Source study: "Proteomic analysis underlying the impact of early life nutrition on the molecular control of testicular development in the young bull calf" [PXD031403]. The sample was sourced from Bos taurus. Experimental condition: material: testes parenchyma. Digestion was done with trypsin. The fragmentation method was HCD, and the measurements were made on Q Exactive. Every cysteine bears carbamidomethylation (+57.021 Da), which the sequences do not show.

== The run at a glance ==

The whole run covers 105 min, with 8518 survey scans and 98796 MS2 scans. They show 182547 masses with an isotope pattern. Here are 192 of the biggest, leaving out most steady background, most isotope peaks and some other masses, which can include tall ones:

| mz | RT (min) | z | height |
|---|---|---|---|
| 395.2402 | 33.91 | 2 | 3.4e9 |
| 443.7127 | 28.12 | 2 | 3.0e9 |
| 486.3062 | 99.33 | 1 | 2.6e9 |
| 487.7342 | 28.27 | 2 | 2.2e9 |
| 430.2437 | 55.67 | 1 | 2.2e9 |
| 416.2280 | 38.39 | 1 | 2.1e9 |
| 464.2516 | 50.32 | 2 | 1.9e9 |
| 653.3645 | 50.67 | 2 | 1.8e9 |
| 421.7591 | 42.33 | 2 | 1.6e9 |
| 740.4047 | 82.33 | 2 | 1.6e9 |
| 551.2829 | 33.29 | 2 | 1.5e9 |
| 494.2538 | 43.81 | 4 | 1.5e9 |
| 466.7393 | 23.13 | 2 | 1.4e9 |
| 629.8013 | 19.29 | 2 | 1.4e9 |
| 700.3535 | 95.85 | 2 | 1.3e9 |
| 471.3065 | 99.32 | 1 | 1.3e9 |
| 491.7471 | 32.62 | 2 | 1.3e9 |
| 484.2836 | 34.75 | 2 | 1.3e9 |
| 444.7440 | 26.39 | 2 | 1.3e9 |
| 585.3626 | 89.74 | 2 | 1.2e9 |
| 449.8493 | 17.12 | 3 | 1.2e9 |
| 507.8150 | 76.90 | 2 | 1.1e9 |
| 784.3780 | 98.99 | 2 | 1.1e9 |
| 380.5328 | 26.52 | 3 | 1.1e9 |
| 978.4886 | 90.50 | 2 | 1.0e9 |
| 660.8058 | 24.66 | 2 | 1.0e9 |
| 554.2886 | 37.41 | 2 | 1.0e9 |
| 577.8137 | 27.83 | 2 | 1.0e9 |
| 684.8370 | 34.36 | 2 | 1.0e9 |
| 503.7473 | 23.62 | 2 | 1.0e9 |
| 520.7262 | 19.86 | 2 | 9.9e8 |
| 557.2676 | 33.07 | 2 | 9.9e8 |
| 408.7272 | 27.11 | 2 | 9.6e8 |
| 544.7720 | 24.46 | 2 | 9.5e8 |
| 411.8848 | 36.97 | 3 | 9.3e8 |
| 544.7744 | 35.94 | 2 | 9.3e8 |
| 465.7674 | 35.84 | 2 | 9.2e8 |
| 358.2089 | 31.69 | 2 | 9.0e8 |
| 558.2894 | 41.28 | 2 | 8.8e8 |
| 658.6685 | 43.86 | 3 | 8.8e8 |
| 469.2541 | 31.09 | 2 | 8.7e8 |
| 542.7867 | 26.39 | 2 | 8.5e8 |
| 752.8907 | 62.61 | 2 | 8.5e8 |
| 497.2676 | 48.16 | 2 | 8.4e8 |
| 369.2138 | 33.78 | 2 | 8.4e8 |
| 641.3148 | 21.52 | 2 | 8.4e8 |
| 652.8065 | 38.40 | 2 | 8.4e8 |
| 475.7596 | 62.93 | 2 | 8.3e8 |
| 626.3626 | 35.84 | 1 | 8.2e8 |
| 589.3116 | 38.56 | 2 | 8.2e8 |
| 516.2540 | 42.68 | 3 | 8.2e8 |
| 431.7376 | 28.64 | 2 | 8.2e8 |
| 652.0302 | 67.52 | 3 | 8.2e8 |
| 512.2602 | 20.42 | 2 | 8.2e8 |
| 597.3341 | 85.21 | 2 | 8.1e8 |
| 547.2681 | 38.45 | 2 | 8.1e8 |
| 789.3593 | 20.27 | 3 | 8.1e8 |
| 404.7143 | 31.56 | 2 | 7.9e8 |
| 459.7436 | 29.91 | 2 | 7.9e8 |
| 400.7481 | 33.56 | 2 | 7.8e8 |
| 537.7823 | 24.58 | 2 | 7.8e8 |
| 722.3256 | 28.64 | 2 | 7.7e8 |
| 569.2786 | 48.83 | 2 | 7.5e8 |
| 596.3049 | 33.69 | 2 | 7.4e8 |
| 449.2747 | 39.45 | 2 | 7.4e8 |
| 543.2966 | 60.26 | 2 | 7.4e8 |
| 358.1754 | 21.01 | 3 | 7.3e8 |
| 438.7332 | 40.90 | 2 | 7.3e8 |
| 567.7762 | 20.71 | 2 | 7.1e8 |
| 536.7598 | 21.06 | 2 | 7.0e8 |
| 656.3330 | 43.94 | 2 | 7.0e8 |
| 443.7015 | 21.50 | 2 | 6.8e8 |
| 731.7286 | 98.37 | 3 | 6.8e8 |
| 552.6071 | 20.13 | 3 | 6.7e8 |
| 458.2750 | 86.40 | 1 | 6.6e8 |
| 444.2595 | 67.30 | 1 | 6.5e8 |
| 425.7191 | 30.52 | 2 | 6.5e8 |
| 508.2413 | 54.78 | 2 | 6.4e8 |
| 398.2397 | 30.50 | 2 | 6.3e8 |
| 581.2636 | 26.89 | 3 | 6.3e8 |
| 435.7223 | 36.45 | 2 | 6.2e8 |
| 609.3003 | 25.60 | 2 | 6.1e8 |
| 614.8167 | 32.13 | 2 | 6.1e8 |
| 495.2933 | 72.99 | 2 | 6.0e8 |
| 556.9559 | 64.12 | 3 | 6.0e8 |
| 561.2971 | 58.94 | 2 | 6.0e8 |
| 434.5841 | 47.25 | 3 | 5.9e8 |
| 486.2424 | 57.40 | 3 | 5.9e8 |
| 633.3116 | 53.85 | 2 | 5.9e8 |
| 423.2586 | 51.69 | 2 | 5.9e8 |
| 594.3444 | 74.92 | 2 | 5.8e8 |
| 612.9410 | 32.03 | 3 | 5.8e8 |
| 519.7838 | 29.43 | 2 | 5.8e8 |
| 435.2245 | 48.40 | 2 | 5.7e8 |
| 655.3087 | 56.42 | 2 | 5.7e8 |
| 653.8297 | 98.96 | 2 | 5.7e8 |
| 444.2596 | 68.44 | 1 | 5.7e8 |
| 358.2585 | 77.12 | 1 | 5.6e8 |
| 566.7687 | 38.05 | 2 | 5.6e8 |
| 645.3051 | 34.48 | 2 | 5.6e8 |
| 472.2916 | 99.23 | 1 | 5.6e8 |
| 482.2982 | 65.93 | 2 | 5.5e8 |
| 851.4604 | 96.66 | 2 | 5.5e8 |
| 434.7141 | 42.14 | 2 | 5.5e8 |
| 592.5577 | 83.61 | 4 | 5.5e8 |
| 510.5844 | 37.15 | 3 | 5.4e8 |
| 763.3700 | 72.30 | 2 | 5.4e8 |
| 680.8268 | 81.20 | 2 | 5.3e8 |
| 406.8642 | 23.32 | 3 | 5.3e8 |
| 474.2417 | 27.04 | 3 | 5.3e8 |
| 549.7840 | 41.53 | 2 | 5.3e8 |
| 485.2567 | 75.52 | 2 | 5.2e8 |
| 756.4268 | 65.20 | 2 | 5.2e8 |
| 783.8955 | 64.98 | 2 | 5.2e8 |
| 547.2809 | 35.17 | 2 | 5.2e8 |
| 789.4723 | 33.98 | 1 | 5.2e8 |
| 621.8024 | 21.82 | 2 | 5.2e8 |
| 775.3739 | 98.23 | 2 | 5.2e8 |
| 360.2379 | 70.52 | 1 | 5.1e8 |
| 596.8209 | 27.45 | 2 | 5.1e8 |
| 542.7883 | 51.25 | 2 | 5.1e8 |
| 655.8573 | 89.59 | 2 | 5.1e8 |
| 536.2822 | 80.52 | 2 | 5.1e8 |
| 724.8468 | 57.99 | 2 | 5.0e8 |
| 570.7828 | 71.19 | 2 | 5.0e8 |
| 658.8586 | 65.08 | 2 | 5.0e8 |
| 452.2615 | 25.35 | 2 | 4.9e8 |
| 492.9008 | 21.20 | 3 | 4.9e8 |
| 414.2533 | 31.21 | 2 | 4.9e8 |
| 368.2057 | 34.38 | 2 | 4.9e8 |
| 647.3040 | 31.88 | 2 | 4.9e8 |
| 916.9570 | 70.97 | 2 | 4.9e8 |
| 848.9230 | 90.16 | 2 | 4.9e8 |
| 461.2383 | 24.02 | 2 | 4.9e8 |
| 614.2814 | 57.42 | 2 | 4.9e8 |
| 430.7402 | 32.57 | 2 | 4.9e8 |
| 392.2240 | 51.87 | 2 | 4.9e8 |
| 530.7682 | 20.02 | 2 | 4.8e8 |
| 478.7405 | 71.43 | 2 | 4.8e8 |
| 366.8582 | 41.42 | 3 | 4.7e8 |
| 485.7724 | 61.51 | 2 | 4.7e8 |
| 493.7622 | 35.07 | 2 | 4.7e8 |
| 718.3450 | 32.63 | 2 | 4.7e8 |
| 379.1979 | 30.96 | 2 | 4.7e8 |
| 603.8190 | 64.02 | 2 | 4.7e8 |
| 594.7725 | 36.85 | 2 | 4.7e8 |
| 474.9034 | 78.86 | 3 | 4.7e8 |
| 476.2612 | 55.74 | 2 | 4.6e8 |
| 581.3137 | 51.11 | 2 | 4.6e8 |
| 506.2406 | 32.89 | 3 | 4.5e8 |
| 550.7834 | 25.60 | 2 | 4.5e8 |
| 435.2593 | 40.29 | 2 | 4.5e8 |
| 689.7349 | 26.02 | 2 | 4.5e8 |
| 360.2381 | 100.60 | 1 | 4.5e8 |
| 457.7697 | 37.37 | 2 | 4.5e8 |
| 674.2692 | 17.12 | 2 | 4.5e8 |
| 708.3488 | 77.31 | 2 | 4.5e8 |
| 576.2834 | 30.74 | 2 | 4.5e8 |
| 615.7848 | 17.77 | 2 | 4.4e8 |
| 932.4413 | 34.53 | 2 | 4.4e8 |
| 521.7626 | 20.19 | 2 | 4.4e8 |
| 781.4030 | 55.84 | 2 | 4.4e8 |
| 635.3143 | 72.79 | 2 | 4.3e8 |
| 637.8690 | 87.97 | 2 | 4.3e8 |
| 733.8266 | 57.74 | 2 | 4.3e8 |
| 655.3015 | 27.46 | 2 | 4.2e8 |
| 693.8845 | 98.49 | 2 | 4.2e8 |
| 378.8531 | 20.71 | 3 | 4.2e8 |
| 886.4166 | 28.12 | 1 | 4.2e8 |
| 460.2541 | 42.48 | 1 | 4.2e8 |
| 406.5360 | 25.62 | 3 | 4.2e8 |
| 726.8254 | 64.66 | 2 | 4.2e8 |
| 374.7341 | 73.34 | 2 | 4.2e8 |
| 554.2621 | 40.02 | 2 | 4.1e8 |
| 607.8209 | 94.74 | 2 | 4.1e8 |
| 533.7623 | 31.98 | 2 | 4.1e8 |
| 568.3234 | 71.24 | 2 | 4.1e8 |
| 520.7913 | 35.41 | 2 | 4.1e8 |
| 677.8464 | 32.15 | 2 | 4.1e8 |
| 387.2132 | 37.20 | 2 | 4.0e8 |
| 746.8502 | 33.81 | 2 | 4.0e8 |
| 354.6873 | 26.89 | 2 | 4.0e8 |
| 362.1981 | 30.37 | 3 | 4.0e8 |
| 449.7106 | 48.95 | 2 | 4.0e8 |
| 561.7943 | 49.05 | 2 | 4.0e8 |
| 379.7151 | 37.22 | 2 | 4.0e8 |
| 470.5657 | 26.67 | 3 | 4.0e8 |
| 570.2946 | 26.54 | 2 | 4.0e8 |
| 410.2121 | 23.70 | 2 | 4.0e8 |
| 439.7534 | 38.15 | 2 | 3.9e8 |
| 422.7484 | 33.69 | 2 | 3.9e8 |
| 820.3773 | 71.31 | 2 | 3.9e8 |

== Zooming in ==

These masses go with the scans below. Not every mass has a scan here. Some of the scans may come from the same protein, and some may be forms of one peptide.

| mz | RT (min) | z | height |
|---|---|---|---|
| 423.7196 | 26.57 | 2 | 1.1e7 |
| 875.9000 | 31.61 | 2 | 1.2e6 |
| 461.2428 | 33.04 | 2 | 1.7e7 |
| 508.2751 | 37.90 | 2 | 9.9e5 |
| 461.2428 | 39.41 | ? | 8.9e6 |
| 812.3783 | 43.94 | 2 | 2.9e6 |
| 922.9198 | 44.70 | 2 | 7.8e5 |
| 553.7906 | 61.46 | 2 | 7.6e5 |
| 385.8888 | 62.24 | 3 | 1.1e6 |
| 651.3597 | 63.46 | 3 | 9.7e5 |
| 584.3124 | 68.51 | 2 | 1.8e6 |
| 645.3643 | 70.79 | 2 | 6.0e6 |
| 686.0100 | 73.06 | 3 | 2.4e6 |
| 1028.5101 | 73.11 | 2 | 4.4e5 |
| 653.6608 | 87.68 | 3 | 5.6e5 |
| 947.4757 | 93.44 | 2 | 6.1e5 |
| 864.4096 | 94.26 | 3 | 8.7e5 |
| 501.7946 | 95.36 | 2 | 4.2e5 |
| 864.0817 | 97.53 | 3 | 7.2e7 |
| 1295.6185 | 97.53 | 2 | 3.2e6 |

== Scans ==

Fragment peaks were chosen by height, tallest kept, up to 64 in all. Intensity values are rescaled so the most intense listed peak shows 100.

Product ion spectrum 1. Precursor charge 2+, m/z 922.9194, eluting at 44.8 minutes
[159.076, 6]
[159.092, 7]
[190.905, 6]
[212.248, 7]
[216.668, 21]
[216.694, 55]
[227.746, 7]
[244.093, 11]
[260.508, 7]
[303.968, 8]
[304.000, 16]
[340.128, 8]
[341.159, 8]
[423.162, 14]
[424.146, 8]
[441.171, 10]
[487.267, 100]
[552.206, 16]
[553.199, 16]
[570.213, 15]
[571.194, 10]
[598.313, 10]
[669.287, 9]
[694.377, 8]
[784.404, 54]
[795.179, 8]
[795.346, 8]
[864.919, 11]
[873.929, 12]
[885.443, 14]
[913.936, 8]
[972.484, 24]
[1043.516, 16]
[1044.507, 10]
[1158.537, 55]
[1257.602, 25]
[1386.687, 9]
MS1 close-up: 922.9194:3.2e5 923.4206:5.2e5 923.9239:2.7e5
Call: ENGGTEVDASTPAEPGWK 90%
Peaks accounted for: int. GT (159.076) | W immonium (159.092) | b(2) (244.093) | b(4)-H2O (340.128) | int. PGW (341.159) | b(5)-H2O (441.171) | y(4) (487.267) | b(6)-H2O (570.213) | b(6)-NH3 (571.194) | b(7)-H2O (669.287) | y(7) (784.404) | y(8) (885.443) | y(9) (972.484) | y(10) (1043.516) | y(11) (1158.537) | y(12) (1257.602)

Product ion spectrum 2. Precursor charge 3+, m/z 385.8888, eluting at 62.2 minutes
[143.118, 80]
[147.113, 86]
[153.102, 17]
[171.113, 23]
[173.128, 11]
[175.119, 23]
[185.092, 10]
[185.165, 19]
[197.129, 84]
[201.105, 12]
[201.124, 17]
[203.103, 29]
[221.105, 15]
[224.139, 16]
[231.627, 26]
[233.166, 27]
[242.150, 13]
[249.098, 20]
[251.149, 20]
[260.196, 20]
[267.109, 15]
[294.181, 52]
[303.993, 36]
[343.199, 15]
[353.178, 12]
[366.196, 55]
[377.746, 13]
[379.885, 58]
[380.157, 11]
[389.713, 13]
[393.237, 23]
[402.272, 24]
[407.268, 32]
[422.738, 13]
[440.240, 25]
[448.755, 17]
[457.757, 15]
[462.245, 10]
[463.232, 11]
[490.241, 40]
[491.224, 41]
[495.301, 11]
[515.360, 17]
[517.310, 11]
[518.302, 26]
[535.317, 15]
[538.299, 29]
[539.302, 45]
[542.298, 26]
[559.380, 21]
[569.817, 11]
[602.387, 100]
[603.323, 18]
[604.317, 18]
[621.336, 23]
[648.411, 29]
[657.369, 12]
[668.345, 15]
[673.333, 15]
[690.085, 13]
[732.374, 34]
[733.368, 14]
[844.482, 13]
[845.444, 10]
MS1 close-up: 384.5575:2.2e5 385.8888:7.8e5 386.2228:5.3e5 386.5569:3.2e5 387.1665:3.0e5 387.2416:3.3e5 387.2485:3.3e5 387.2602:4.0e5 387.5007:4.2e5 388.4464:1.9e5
Call: QLEHLQLFK 99%
Peaks accounted for: y(1) (147.113) | b(2)-H2O (224.139) | b(2) (242.150) | int. EH-H2O (249.098) | int. HL (251.149) | int. EH (267.109) | y(2) (294.181) | a(3) (343.199) | b(3)-H2O (353.178) | b(6)-H2O^2+ (366.196) | precursor-H2O^3+ (379.885) | y(6)^2+ (393.237) | y(3) (407.268) | b(7)-H2O^2+ (422.738) | y(7)-H2O^2+ (448.755) | y(7)^2+ (457.757) | b(4)-H2O (490.241) | b(4)-NH3 (491.224) | y(4)-H2O (517.310) | y(4)-NH3 (518.302) | b(5)-H2O (603.323) | b(5)-NH3 (604.317) | b(5) (621.336) | y(5) (648.411) | b(6)-NH3 (732.374) | b(7)-NH3 (845.444)

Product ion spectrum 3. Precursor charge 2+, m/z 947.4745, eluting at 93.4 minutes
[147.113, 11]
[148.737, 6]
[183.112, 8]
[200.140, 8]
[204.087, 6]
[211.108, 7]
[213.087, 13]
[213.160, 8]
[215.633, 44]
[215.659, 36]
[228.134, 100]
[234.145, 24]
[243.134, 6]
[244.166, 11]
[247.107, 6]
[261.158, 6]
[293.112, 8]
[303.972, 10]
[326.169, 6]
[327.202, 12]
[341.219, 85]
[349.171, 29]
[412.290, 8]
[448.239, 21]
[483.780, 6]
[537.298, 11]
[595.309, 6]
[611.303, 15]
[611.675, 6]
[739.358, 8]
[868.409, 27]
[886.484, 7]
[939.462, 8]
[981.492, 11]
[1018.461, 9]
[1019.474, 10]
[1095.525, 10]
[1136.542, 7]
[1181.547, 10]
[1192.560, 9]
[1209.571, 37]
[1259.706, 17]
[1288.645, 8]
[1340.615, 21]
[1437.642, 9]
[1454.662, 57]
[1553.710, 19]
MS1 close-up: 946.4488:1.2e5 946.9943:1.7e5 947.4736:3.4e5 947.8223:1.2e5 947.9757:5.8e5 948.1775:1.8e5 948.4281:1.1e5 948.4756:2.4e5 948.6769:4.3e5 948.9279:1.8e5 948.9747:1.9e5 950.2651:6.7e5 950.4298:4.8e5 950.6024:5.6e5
Call: LNLVNMNNIEQYVDSK 99%
Peaks accounted for: y(1) (147.113) | a(2) (200.140) | b(2)-NH3 (211.108) | int. LV (213.160) | b(2) (228.134) | y(2) (234.145) | int. IE (243.134) | int. NLV (327.202) | b(3) (341.219) | y(3) (349.171) | y(4) (448.239) | b(5)-NH3 (537.298) | y(5) (611.303) | y(6) (739.358) | y(7) (868.409) | y(8) (981.492) | y(9) (1095.525) | y(10)-NH3 (1192.560) | y(10) (1209.571) | y(11) (1340.615) | y(12)-NH3 (1437.642) | y(12) (1454.662) | y(13) (1553.710)

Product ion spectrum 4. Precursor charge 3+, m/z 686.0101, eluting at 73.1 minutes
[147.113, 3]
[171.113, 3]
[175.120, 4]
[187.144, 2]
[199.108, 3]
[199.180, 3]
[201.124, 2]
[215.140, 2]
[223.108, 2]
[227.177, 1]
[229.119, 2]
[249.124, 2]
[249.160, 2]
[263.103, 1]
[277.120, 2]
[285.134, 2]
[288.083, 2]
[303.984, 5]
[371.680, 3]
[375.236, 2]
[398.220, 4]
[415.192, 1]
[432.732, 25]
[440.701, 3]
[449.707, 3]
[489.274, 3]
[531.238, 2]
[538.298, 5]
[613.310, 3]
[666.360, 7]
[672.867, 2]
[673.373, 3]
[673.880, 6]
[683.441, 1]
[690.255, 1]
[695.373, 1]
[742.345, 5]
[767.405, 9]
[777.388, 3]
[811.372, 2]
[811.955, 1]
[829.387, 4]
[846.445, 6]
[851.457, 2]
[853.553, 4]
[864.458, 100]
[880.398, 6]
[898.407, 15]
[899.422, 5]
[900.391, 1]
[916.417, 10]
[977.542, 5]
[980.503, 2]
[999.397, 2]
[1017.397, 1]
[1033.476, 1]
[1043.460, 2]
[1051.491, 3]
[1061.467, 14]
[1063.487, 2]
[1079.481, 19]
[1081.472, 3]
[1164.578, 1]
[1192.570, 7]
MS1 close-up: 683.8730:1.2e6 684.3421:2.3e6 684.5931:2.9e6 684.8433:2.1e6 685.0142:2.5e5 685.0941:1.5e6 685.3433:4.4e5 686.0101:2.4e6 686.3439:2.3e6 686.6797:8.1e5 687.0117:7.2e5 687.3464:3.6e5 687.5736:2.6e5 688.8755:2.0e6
Call: FHLSQESSYIPTQYSLR 99%
Peaks accounted for: int. PT-CO (171.113) | y(1) (175.120) | int. PT (199.108) | int. LS (201.124) | b(2) (285.134) | b(6)^2+ (371.680) | y(3) (375.236) | b(3) (398.220) | b(7)^2+ (415.192) | y(7)^2+ (432.732) | b(8)-H2O^2+ (449.707) | y(8)^2+ (489.274) | b(9)-H2O^2+ (531.238) | y(4) (538.298) | b(5) (613.310) | y(5) (666.360) | b(6) (742.345) | y(6) (767.405) | y(13)-H2O^2+ (777.388) | b(7)-H2O (811.372) | b(7) (829.387) | y(7)-H2O (846.445) | y(7) (864.458) | b(8)-H2O (898.407) | b(8) (916.417) | y(8) (977.542) | a(9) (1051.491) | b(9)-H2O (1061.467) | b(9) (1079.481) | b(10) (1192.570)

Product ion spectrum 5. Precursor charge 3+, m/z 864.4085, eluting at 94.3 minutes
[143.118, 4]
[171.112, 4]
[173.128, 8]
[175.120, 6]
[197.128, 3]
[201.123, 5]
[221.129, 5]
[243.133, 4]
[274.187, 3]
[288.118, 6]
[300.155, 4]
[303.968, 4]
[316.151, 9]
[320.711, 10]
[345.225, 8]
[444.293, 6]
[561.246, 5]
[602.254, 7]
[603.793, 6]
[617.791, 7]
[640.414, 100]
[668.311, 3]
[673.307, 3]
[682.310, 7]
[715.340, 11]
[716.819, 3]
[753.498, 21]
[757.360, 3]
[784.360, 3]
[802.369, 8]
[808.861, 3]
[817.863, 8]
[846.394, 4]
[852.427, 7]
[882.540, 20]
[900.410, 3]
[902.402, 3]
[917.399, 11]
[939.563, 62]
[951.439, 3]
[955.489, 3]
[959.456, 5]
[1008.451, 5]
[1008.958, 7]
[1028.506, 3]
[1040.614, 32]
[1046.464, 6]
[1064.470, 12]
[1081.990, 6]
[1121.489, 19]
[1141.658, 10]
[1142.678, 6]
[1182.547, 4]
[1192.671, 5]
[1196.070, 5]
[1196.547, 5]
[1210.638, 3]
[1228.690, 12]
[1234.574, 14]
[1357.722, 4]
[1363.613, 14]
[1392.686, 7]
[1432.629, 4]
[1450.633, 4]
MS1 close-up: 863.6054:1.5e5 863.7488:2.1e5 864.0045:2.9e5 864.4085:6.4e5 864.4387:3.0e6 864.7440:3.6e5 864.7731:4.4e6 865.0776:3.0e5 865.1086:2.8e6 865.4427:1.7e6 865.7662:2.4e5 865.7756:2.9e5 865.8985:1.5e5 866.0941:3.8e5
Call: SLDLFNCEVTN[Deamidated]LNDYRENVFK 40% / SLDLFNCEVTNLN[Deamidated]DYRENVFK 30%
The fragments leave the site open.
Peaks accounted for (first sequence): a(2) (173.128) | y(3)^2+ (197.128) | b(2) (201.123) | b(3) (316.151) | b(6)-NH3 (673.307) | y(12)^2+ (757.360) | y(15)^2+ (951.439) | y(7) (955.489) | y(16)^2+ (1008.451) | y(16)^2+ 13C (1008.958) | y(17)^2+ (1081.990) | y(19)^2+ (1196.070)

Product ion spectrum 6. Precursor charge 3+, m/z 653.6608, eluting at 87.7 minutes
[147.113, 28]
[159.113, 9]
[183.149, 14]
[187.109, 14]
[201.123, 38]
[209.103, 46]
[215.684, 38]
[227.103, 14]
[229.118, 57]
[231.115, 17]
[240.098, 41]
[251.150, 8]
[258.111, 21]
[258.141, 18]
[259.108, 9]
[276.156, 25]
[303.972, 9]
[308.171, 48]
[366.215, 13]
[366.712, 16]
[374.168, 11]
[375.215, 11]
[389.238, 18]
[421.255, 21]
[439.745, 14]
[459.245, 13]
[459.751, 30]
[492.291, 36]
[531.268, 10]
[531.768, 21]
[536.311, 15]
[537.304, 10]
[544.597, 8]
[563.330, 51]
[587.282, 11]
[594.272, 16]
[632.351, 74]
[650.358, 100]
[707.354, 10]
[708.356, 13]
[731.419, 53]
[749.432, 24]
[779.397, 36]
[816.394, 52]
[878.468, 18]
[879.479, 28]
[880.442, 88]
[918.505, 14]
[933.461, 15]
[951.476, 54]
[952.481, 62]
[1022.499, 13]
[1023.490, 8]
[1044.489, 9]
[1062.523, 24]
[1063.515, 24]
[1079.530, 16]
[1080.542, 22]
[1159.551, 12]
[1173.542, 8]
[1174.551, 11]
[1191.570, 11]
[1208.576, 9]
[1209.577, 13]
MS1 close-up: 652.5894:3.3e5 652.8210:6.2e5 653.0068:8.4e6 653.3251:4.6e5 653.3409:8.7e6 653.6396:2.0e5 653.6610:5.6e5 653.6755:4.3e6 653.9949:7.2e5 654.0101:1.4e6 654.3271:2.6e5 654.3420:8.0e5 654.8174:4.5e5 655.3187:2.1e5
Call: DLVPEFVHSEGLSCLTR 90%
Peaks accounted for: a(2) (201.123) | b(2) (229.118) | y(4)-H2O (531.268) | y(14)^3+ (544.597) | y(14)^2+ (816.394) | y(9) (1022.499) | y(10) (1159.551)
Likely interfering peptide: AHVLAASVEQATENFLEK (3+), giving y(1) (147.113) | b(2) (209.103) | y(2) (276.156) | b(3) (308.171) | y(3) (389.238) | b(4) (421.255) | b(5) (492.291) | y(4) (536.311) | b(6) (563.330) | b(7) (650.358) | b(8) (749.432) | y(6) (779.397) | b(9) (878.468) | y(7) (880.442) | y(8) (951.476) | y(9) (1079.530) | y(10) (1208.576)

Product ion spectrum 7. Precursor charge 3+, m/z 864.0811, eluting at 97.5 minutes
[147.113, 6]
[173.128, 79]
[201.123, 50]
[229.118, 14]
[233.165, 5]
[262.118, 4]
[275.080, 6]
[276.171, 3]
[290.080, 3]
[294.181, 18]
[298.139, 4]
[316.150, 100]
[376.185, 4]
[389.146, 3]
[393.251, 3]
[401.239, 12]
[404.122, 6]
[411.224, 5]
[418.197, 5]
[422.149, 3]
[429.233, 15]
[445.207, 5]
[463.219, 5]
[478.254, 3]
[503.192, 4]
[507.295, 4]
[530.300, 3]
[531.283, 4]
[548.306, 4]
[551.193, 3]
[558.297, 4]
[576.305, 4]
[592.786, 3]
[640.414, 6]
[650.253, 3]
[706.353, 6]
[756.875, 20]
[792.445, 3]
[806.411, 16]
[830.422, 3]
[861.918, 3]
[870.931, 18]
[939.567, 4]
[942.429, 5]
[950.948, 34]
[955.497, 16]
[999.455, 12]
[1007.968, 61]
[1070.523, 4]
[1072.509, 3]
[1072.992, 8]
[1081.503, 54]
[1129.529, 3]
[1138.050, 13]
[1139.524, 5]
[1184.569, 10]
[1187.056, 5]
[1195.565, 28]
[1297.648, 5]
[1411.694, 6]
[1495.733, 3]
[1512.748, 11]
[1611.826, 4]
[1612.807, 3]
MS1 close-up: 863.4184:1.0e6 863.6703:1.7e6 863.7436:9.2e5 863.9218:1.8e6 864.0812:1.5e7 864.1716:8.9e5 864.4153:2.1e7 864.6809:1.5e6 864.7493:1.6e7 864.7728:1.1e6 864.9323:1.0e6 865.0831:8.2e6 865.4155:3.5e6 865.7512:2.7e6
Call: SLDLFNCEVTNLNDYRENVFK 99%
Peaks accounted for: y(1) (147.113) | a(2) (173.128) | b(2) (201.123) | int. LD (229.118) | int. FN (262.118) | int. NC (275.080) | y(2)-H2O (276.171) | int. CE (290.080) | y(2) (294.181) | b(3)-H2O (298.139) | b(3) (316.150) | int. DLF (376.185) | int. CEV (389.146) | y(3) (393.251) | a(4) (401.239) | int. NCE (404.122) | b(4)-H2O (411.224) | int. FNC (422.149) | b(4) (429.233) | y(7)^2+ (478.254) | int. NCEV (503.192) | y(4) (507.295) | a(5) (548.306) | int. FNCE (551.193) | b(5)-H2O (558.297) | b(5) (576.305) | y(9)^2+ (592.786) | y(11)^2+ (706.353) | y(12)^2+ (756.875) | y(6) (792.445) | y(13)^2+ (806.411) | y(14)-H2O^2+ (861.918) | y(14)^2+ (870.931) | y(15)-NH3^2+ (942.429) | y(15)^2+ (950.948) | y(7) (955.497) | y(16)-NH3^2+ (999.455) | y(16)^2+ (1007.968) | y(8) (1070.523) | y(17)-H2O^2+ (1072.509) | y(17)-NH3^2+ (1072.992) | y(17)^2+ (1081.503) | y(18)-NH3^2+ (1129.529) | y(18)^2+ (1138.050) | y(9) (1184.569) | y(19)-NH3^2+ (1187.056) | y(19)^2+ (1195.565) | y(10) (1297.648) | y(11) (1411.694) | y(12)-NH3 (1495.733) | y(12) (1512.748) | y(13) (1611.826)

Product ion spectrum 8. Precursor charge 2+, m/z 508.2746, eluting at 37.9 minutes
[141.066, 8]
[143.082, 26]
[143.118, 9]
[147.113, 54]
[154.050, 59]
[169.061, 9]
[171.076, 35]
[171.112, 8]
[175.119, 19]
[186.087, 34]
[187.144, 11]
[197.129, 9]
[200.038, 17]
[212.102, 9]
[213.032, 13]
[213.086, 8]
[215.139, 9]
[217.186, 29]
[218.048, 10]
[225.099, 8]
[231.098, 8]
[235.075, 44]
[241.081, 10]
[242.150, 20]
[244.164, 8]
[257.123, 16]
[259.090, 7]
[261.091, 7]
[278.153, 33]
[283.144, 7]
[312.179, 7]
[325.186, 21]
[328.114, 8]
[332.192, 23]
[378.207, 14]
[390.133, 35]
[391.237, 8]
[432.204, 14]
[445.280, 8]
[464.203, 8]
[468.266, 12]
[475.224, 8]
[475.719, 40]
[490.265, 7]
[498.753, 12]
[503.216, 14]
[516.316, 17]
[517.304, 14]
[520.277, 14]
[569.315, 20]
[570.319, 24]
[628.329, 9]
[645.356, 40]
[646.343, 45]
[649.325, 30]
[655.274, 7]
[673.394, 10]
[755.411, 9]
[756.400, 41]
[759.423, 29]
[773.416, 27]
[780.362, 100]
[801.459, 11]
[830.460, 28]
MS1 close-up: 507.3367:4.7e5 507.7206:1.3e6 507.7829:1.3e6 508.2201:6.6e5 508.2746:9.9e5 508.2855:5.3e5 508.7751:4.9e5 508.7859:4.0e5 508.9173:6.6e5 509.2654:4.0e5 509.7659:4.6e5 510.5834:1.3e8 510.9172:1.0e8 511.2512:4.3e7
Call: ANALEEQLK 99%
Peaks accounted for: y(1) (147.113) | b(2)-NH3 (169.061) | b(2) (186.087) | b(3) (257.123) | y(4) (517.304) | y(5)-H2O (628.329) | y(5) (646.343) | y(6) (759.423) | y(7) (830.460)
Likely interfering peptide: SM[Oxidation]MEEIMK (2+), giving b(2) (235.075) | y(2) (278.153) | y(3) (391.237) | y(4) (520.277) | y(5) (649.325) | y(6) (780.362)

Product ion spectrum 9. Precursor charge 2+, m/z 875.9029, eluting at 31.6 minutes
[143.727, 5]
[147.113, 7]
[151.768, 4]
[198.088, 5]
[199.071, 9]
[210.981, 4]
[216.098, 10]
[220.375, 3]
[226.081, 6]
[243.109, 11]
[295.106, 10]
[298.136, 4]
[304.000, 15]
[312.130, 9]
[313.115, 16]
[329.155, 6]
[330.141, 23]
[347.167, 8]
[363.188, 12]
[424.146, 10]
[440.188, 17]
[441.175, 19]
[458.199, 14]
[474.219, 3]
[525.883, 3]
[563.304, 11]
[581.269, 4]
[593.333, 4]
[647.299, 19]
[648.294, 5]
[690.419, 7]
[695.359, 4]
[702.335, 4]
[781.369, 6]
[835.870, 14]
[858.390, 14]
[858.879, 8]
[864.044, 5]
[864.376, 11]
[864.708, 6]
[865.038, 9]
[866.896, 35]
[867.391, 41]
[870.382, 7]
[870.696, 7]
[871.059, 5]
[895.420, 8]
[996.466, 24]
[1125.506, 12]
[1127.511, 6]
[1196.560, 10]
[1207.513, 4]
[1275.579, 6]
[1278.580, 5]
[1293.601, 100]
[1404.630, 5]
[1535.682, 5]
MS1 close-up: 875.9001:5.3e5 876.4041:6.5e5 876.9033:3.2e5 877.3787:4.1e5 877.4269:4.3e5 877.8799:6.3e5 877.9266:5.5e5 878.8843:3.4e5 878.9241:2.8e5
Call: QSNQPAETNSMSLSEK 99%
Peaks accounted for: y(1) (147.113) | b(2)-H2O (198.088) | b(2)-NH3 (199.071) | b(2) (216.098) | int. NQ (243.109) | b(3)-H2O (312.130) | b(3)-NH3 (313.115) | b(3) (330.141) | y(3) (363.188) | b(4)-H2O (440.188) | b(4)-NH3 (441.175) | b(4) (458.199) | y(5) (563.304) | y(12)^2+ (647.299) | y(13)-H2O^2+ (702.335) | y(7) (781.369) | precursor-H2O^2+ (866.896) | precursor-NH3^2+ (867.391) | y(8) (895.420) | y(9) (996.466) | y(10) (1125.506) | y(11) (1196.560) | y(12)-H2O (1275.579) | y(12) (1293.601) | y(13)-NH3 (1404.630) | y(14) (1535.682)

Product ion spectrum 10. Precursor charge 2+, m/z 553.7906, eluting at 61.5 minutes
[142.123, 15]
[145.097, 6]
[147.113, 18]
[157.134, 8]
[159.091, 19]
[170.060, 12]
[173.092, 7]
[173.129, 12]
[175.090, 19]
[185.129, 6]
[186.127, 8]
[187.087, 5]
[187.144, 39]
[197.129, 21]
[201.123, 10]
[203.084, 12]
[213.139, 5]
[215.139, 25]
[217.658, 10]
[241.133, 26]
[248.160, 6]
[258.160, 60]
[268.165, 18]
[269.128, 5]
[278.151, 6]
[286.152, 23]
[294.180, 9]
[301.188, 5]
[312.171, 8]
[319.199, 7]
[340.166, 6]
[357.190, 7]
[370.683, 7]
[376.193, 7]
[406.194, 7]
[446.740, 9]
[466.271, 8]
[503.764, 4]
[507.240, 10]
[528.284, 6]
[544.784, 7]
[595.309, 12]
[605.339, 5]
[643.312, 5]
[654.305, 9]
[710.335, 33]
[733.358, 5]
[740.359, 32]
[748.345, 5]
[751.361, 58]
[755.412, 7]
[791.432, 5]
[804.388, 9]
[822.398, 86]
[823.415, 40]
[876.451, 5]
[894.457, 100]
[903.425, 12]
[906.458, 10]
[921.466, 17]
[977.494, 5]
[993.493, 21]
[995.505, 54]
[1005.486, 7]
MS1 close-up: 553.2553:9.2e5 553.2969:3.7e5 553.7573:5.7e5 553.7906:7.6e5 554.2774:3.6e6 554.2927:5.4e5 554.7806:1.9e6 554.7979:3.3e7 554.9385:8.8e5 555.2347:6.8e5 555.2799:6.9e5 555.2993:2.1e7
Call: ISDSVLVDMK 90%
Peaks accounted for: y(1) (147.113) | a(2) (173.129) | b(2) (201.123) | y(2) (278.151) | precursor-H2O^2+ (544.784) | y(5) (605.339) | y(7) (791.432) | y(8) (906.458) | y(9) (993.493)
Likely interfering peptide: WVAPFTSGDK (2+), giving b(2) (286.152) | b(3) (357.190) | y(4) (406.194) | y(5) (507.240) | y(6) (654.305) | y(7) (751.361) | y(8) (822.398) | y(9) (921.466)

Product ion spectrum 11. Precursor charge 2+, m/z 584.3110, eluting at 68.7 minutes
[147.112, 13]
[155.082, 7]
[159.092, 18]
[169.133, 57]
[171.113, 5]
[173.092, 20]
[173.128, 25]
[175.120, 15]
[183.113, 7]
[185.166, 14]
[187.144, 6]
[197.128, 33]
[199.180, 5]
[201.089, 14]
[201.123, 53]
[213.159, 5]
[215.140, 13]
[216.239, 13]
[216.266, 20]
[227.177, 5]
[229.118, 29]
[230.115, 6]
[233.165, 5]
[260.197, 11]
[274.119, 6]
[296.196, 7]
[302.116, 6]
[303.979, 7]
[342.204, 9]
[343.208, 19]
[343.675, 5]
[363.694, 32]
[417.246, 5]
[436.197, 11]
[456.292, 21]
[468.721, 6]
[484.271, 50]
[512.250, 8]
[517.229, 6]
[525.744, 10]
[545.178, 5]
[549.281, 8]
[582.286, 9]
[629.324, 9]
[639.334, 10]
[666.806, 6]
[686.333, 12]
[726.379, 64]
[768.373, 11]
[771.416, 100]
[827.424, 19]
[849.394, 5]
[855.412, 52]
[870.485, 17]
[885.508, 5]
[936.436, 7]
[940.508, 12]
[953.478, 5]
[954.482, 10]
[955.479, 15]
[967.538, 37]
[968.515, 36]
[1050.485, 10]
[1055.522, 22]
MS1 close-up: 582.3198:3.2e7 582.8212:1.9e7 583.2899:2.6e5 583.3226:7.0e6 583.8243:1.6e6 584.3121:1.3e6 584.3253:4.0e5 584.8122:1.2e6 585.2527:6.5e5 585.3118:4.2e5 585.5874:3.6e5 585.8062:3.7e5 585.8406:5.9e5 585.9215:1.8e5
Call: AEPVWELPAR 99%
Peaks accounted for: W immonium (159.092) | a(2) (173.092) | y(1) (175.120) | b(2) (201.089) | y(3) (343.208) | y(4) (456.292) | y(8)^2+ (484.271) | int. EPVW (512.250) | y(6) (771.416) | y(7) (870.485) | y(8) (967.538)
Likely interfering peptide: LSISETYDLK (2+), giving y(1) (147.112) | b(2) (201.123) | y(2) (260.197) | y(5) (639.334) | y(6) (768.373) | y(7) (855.412) | y(9) (1055.522)

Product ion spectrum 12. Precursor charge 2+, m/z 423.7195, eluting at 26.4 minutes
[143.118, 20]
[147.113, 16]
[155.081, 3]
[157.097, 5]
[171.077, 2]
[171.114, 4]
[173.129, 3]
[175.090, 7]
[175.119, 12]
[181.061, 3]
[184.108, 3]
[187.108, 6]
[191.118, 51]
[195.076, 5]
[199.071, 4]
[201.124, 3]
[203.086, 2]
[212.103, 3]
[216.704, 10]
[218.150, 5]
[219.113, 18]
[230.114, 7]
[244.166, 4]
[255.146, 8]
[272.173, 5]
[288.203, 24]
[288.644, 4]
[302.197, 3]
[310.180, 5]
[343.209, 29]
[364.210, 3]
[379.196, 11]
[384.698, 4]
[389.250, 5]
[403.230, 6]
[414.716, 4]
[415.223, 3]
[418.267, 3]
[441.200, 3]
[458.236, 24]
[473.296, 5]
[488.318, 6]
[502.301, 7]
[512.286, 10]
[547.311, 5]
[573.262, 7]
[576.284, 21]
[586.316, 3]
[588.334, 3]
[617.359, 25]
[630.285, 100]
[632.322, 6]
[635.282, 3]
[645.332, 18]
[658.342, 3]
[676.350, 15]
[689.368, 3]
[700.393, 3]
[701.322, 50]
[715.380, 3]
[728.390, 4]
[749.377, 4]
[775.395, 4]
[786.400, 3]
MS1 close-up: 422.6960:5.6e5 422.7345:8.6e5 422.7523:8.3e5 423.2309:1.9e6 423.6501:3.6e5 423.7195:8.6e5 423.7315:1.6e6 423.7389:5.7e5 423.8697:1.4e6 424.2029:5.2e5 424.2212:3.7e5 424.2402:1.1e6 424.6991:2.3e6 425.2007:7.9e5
Call: AGTDVDLR 90%
Peaks accounted for: y(1) (175.119) | b(3)-H2O (212.103) | b(3) (230.114) | y(2) (288.203) | y(7)-H2O^2+ (379.196) | y(3) (403.230) | precursor-H2O^2+ (414.716) | y(4) (502.301) | y(7) (775.395)

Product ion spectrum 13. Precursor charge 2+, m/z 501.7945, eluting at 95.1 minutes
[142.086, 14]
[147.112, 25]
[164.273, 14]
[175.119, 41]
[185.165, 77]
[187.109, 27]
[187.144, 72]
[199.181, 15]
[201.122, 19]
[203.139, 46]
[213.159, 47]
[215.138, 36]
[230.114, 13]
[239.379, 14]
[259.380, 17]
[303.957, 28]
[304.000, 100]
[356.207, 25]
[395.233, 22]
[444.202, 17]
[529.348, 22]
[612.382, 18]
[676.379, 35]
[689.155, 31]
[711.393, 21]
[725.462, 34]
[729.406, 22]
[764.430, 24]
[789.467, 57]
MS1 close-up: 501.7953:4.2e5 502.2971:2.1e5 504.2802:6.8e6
Call: no reliable match

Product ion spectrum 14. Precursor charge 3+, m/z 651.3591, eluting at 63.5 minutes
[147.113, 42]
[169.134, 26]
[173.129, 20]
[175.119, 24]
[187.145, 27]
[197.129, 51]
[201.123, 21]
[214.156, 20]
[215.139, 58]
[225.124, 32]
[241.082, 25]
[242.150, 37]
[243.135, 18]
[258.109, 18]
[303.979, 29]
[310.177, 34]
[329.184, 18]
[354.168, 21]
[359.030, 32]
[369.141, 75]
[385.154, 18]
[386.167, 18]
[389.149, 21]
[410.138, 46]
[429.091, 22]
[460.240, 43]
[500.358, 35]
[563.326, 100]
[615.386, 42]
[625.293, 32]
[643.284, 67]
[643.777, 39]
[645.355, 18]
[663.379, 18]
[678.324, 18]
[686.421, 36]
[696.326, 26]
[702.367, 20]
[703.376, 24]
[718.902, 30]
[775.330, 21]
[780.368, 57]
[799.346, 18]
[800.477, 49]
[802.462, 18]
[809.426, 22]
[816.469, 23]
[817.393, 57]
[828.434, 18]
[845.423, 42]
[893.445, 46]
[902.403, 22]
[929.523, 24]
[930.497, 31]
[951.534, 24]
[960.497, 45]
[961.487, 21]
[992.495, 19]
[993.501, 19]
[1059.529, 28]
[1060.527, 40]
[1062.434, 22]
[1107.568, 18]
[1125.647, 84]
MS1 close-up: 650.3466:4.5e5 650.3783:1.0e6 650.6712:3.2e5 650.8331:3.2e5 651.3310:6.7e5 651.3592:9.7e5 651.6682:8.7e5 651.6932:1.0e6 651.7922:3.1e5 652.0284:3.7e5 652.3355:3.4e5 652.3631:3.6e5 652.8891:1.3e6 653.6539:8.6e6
Call: QEQIQSLPVQQHLIYK 90%
Peaks accounted for: y(1) (147.113) | b(2)-NH3 (241.082) | b(2) (258.109) | y(2) (310.177) | int. IQS (329.184) | b(3)-NH3 (369.141) | b(3) (386.167) | y(9)^2+ (563.326) | precursor-H2O^3+ (645.355) | y(11)^2+ (663.379) | b(6)-H2O (696.326) | y(12)-NH3^2+ (718.902) | y(7) (929.523) | y(9) (1125.647)

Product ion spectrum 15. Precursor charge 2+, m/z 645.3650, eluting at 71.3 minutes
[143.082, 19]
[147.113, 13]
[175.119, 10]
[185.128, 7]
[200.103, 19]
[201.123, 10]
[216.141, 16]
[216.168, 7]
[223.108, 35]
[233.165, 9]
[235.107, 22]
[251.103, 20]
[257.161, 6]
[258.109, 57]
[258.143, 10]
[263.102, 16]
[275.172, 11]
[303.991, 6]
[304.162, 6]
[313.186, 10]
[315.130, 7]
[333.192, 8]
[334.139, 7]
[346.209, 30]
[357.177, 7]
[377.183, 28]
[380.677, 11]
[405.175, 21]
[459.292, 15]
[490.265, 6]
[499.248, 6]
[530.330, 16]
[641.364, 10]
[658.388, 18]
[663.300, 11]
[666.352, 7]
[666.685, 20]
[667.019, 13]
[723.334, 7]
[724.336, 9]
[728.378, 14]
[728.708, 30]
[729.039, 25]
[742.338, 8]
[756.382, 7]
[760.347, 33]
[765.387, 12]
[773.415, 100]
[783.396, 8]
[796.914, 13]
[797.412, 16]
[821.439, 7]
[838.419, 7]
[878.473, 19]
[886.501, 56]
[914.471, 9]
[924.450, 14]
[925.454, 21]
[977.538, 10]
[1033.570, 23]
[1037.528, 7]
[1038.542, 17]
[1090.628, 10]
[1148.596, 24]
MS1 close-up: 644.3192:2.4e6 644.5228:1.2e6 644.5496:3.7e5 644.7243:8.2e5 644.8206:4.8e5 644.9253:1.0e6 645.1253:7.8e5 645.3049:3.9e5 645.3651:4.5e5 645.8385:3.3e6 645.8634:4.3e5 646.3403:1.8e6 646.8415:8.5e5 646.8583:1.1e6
Call: AQLVLYENALR 90%
Peaks accounted for: y(1) (175.119) | b(2) (200.103) | b(3) (313.186) | y(6) (765.387) | y(7) (878.473) | b(8)-NH3 (914.471) | y(8) (977.538) | y(9) (1090.628)

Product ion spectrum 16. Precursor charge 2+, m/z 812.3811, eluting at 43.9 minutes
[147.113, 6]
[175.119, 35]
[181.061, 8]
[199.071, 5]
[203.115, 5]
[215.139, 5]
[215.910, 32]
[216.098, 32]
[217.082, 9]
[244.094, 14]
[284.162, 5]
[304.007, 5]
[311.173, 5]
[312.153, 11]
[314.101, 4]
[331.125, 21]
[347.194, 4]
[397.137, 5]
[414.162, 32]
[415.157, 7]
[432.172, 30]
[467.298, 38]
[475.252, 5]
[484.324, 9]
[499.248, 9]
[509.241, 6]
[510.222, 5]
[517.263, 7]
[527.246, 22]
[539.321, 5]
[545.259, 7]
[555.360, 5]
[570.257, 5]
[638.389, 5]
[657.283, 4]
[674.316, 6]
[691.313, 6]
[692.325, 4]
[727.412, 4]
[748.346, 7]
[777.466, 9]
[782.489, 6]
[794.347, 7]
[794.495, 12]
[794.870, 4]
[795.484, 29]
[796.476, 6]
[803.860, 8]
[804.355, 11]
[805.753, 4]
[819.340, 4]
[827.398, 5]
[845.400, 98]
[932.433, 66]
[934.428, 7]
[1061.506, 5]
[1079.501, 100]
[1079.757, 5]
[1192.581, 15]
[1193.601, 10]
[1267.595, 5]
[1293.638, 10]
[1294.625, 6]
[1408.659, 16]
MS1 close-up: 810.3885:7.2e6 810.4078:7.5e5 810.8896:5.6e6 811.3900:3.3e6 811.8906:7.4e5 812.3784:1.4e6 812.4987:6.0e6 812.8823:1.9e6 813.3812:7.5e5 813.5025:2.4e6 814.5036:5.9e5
Call: SQDTIFSPGSEQAEK 99%
Peaks accounted for: y(1) (147.113) | b(2)-NH3 (199.071) | int. TI (215.139) | b(2) (216.098) | int. DT (217.082) | int. QD (244.094) | b(3)-NH3 (314.101) | b(3) (331.125) | y(3) (347.194) | b(4)-H2O (414.162) | b(4) (432.172) | y(4) (475.252) | a(5) (517.263) | b(5)-H2O (527.246) | b(5) (545.259) | b(6)-H2O (674.316) | b(6) (692.325) | y(7) (748.346) | precursor-NH3^2+ (803.860) | precursor-NH3^2+ 13C (804.355) | y(8) (845.400) | y(9) (932.433) | y(10) (1079.501) | y(11) (1192.581) | y(12) (1293.638) | y(13) (1408.659)

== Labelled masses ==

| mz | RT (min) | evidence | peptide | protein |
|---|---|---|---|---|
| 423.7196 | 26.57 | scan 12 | AGTDVDLR | FHOD1 |
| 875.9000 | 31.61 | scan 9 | QSNQPAETNSMSLSEK | ZC3HC1 |
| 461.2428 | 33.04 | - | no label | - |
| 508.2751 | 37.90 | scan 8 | ANALEEQLK | RAB11FIP3 |
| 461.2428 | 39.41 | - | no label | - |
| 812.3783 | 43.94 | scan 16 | SQDTIFSPGSEQAEK | ZC3HC1 |
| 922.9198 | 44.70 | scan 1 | ENGGTEVDASTPAEPGWK | ZC3HC1 |
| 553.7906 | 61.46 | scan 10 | ISDSVLVDMK | CCT5 |
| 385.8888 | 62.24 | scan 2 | QLEHLQLFK | RAB11FIP3 |
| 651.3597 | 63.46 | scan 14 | QEQIQSLPVQQHLIYK | FGL2 |
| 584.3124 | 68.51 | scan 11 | AEPVWELPAR | FHOD1 |
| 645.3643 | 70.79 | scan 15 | AQLVLYENALR | FHOD1 |
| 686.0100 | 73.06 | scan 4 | FHLSQESSYIPTQYSLR | LBR |
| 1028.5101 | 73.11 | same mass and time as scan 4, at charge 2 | FHLSQESSYIPTQYSLR | LBR |
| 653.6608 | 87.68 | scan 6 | DLVPEFVHSEGLSCLTR | FHOD1 |
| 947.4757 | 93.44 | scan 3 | LNLVNMNNIEQYVDSK | FGL2 |
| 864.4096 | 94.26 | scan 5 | SLDLFNCEVTN[Deamidated]LNDYRENVFK (only a guess) | ANP32A, if the peptide is right |
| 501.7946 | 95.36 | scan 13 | no label | - |
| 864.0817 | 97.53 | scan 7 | SLDLFNCEVTNLNDYRENVFK | ANP32A |
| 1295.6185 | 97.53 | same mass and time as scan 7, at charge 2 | SLDLFNCEVTNLNDYRENVFK | ANP32A |

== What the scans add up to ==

- Scans 1, 9 and 16: 3 peptides of Zinc finger C3HC-type containing 1 (ZC3HC1, Q3SZH2). These scans cover residues 329-343, 442-459 and 470-485 of its 502 residues.
- Scans 2 and 8: 2 peptides of Rab11 family-interacting protein 3 (RAB11FIP3, A0A3Q1LHY8). These scans cover residues 486-494 and 613-621 of its 741 residues.
- Scans 3 and 14: 2 peptides of Fibroleukin (FGL2, Q29RY7). These scans cover residues 161-176 and 198-213 of its 441 residues.
- Scans 6, 11, 12 and 15: 4 peptides of Formin homology 2 domain containing 1 (FHOD1, G3MYQ1). These scans cover residues 151-167, 317-335 and 534-543 of its 1173 residues.